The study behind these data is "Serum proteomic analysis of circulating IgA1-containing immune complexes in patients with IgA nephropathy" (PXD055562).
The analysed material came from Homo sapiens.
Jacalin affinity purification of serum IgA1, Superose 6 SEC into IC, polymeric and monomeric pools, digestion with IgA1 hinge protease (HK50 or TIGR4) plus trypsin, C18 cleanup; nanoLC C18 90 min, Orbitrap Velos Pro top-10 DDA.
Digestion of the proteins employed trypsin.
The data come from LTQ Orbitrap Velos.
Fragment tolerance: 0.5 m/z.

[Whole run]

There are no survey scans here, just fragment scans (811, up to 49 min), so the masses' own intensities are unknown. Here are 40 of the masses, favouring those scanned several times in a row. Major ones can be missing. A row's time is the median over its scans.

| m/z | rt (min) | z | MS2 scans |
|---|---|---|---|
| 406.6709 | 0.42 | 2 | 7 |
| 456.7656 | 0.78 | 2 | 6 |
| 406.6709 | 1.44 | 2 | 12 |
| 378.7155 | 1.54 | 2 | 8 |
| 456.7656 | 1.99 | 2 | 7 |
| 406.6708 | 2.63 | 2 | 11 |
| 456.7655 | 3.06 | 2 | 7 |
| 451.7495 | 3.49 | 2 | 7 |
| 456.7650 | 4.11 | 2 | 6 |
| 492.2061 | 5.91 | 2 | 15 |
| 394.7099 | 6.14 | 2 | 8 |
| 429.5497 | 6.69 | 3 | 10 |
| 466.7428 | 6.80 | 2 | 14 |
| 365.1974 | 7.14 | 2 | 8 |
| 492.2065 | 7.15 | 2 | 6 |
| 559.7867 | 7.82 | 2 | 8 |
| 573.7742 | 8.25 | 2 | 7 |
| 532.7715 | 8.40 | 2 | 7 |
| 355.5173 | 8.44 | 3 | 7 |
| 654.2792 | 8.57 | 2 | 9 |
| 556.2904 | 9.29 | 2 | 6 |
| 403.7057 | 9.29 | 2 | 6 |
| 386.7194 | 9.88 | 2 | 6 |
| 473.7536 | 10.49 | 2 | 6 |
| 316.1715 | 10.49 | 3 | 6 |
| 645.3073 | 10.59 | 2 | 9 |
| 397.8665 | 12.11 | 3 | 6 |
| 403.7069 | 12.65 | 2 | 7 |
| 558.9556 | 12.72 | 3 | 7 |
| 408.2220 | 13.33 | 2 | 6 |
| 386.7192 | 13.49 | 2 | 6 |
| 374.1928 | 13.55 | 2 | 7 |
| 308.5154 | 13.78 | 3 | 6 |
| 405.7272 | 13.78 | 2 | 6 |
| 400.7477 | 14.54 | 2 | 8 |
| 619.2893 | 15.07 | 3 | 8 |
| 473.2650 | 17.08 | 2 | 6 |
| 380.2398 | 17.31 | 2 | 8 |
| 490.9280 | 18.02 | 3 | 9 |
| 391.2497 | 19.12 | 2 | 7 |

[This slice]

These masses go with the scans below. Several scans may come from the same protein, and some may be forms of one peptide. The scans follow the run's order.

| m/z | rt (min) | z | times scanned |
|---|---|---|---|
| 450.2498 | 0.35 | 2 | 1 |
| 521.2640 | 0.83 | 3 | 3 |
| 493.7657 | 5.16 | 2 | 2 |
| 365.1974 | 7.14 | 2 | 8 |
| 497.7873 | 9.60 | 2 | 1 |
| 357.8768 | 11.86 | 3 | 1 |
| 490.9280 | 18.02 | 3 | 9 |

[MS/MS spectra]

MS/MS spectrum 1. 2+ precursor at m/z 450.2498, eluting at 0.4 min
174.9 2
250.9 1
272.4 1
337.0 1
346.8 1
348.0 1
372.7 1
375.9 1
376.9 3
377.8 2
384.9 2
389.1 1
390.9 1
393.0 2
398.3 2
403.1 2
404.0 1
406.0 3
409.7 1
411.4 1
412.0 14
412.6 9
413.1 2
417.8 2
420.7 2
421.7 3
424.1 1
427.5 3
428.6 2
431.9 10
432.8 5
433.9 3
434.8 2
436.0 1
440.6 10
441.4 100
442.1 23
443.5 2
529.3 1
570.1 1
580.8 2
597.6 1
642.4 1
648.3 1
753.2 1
Fragment ions: 431.9 [y3], 441.4 [parent-H2O++], 442.1 [parent-NH3++]
Ranked matches:
  QELPREK (confidence 30%)

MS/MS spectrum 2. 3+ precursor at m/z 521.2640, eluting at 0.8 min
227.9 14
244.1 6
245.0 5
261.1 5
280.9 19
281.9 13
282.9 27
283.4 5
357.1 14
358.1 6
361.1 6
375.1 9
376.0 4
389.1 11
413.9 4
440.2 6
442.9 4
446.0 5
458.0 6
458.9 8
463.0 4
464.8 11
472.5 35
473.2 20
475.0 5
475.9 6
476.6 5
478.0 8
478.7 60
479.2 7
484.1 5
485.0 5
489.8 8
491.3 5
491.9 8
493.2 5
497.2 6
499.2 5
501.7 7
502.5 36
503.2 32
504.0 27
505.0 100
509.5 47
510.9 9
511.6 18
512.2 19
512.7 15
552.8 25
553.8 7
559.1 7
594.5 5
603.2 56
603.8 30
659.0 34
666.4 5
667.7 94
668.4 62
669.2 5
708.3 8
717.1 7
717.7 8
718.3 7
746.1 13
Fragment ions: 227.9 [b3], 261.1 [y2], 357.1 [b4], 375.1 [y3], 478.7 [y13+++], 502.5 [y9++], 552.8 [y10++], 559.1 [b6], 603.2 [y11++], 667.7 [y12++], 717.7 [y13++], 746.1 [y14++]
Ranked matches:
  AGVETTTPSKQSNNK (confidence 90%)

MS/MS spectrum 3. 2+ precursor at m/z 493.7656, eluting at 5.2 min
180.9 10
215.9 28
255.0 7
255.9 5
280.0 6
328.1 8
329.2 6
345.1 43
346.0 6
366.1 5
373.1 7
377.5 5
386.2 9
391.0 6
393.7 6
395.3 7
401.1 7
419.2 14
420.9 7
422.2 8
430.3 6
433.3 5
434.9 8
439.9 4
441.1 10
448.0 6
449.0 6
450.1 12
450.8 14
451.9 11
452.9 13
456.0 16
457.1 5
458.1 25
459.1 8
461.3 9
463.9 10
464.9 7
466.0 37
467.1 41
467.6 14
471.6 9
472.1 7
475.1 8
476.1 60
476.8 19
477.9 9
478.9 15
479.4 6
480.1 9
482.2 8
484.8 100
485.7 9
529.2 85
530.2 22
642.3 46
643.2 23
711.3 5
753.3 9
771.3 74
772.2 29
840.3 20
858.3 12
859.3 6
Fragment ions: 215.9 [b2], 345.1 [b3], 386.2 [y6++], 441.1 [b4-NH3], 450.1 [y7++], 458.1 [b4], 459.1 [b4 13C], 484.8 [parent-H2O++], 529.2 [y4], 530.2 [y4 13C], 642.3 [y5], 643.2 [y5 13C], 711.3 [b6], 753.3 [y6-H2O], 771.3 [y6], 772.2 [y6 13C], 840.3 [b7]
Ranked matches:
  SQELPREK (confidence 99%)

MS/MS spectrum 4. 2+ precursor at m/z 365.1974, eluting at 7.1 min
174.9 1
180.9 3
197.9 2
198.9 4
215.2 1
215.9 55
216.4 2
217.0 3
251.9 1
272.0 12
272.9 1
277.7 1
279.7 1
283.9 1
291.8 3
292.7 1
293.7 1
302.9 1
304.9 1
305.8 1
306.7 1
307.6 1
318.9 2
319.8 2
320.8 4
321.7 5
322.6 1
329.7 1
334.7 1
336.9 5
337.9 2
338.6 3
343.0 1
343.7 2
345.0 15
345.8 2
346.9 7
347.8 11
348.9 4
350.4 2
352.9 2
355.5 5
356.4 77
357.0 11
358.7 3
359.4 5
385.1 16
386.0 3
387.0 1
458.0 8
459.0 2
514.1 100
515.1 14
Fragment ions: 272.0 [b3 or y2], 356.4 [parent-H2O++], 357.0 [parent-NH3++]
Ranked matches:
  PSSVSPR (confidence 55%)
  SPSSVPR (confidence 5%)

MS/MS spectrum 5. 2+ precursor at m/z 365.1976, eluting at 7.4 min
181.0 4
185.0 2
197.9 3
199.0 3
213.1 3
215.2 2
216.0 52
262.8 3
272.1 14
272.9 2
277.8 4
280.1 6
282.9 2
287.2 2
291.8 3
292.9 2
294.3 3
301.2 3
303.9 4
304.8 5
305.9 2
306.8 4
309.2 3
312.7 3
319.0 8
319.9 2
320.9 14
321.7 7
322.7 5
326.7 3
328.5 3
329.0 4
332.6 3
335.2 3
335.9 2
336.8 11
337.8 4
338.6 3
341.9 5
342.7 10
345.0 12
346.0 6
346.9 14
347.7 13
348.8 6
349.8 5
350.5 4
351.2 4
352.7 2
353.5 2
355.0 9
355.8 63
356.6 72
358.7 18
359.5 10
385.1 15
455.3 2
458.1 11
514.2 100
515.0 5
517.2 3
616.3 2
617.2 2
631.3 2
Fragment ions: 185.0 [b2], 272.1 [b3 or y2], 356.6 [parent-H2O++], 458.1 [b5 or y4]
Ranked matches:
  PSSVSPR (confidence 35%)
  SGALERP (confidence 5%)
  SPSSVPR (confidence 5%)

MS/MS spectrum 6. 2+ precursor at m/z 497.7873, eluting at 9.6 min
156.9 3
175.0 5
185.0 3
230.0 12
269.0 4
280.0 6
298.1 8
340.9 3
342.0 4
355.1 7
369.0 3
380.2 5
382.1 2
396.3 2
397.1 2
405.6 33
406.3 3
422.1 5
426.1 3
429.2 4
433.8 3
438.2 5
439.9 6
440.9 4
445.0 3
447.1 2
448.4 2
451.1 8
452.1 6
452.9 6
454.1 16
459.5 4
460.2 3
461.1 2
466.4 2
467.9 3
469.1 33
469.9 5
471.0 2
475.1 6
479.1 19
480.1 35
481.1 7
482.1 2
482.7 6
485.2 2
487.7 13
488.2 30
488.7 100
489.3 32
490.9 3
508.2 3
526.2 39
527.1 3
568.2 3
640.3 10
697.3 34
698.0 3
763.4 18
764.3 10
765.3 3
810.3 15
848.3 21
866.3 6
Fragment ions: 156.9 [a2], 185.0 [b2], 280.0 [b3-H2O], 298.1 [b3], 355.1 [b4], 405.6 [y8++], 429.2 [y4], 451.1 [b5-H2O], 454.1 [y9++], 469.1 [b5], 488.7 [parent-H2O++], 508.2 [y5-H2O], 526.2 [y5], 527.1 [y5 13C], 640.3 [y6], 697.3 [y7], 810.3 [y8], 848.3 [b9]
Ranked matches:
  SPLGNPPGKK (confidence 99%)

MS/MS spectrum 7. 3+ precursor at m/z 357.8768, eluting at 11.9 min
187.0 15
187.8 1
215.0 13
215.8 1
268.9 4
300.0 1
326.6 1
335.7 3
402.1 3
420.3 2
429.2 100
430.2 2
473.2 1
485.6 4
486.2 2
Fragment ions: 187.0 [a2], 215.0 [b2], 335.7 [b6++], 402.1 [y4], 429.2 [y8++], 473.2 [y5], 485.6 [y9++], 486.2 [b4]
Ranked matches:
  TIDRLAGKPT (confidence 99%)

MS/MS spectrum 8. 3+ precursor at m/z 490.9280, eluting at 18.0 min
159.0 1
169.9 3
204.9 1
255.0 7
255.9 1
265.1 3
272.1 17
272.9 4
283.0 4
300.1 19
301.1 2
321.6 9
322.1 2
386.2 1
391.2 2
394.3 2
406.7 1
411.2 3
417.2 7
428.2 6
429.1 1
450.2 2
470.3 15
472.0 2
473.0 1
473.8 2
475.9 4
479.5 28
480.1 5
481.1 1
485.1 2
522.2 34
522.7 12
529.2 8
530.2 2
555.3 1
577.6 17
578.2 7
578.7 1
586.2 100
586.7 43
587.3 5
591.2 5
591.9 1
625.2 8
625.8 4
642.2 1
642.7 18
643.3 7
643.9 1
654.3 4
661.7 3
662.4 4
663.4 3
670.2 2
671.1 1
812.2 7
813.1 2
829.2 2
Fragment ions: 272.1 [a2], 300.1 [b2], 321.6 [y5++], 411.2 [b3-NH3], 428.2 [b3], 429.1 [b3 13C], 522.2 [y9++], 529.2 [y4], 530.2 [y4 13C], 577.6 [y10-H2O++ or y10-NH3++], 586.2 [y10++], 642.7 [y11++], 829.2 [b7]
Ranked matches:
  WLQGSQELPREK (confidence 99%)

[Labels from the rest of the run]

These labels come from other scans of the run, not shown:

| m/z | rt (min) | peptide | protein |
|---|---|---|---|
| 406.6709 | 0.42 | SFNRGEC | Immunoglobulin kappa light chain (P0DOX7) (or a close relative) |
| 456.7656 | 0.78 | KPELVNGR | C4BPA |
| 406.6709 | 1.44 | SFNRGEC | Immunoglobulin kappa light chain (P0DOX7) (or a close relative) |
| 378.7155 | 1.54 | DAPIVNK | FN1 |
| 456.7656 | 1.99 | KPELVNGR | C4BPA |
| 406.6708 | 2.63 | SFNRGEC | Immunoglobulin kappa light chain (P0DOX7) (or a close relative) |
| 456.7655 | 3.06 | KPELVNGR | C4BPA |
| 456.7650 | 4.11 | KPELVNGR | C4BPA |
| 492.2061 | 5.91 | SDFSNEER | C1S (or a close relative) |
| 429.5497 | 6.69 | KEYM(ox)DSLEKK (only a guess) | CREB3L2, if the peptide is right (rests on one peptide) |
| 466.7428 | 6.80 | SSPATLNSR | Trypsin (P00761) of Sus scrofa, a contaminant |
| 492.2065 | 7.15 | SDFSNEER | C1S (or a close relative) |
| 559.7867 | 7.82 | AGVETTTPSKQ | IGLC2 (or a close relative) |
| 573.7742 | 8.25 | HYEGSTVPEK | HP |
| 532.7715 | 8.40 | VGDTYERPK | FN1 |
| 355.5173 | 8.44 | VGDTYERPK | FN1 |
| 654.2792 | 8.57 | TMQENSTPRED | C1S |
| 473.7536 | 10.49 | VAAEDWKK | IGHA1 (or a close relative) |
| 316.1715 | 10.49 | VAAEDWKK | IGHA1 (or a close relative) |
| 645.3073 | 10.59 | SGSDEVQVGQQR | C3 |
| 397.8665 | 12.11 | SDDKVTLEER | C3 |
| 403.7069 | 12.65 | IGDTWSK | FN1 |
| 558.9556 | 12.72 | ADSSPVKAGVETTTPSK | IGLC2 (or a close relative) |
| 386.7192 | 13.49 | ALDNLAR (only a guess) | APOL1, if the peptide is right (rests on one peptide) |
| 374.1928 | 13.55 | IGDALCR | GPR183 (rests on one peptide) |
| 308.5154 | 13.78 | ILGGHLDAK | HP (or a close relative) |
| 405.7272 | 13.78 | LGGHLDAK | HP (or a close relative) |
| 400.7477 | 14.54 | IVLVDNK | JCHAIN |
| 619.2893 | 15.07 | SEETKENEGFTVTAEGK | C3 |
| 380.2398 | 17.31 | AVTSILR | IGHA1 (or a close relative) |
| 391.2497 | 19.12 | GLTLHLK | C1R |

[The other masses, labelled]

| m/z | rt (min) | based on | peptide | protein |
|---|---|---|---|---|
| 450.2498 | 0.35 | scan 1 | QELPREK (only a guess) | IGHA1 (or a close relative), if the peptide is right |
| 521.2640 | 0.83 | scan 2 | AGVETTTPSKQSNNK | IGLC2 (or a close relative) |
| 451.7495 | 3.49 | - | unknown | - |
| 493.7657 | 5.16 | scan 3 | SQELPREK | IGHA1 (or a close relative) |
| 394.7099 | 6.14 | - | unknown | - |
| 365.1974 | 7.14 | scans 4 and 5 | PSSVSPR (uncertain) | - |
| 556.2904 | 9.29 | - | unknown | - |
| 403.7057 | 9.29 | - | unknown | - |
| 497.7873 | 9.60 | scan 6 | SPLGNPPGKK | C1R |
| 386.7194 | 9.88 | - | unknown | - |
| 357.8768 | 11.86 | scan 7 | TIDRLAGKPT | a variant or close relative of IGHA1 |
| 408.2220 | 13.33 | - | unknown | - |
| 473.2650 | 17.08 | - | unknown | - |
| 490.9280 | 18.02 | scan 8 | WLQGSQELPREK | IGHA1 (or a close relative) |

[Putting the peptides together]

- Scans 3, 7 and 8: 3 peptides of Immunoglobulin heavy constant alpha 1 (IGHA1, P01876) or of its close relatives. Scan 1 may belong here too.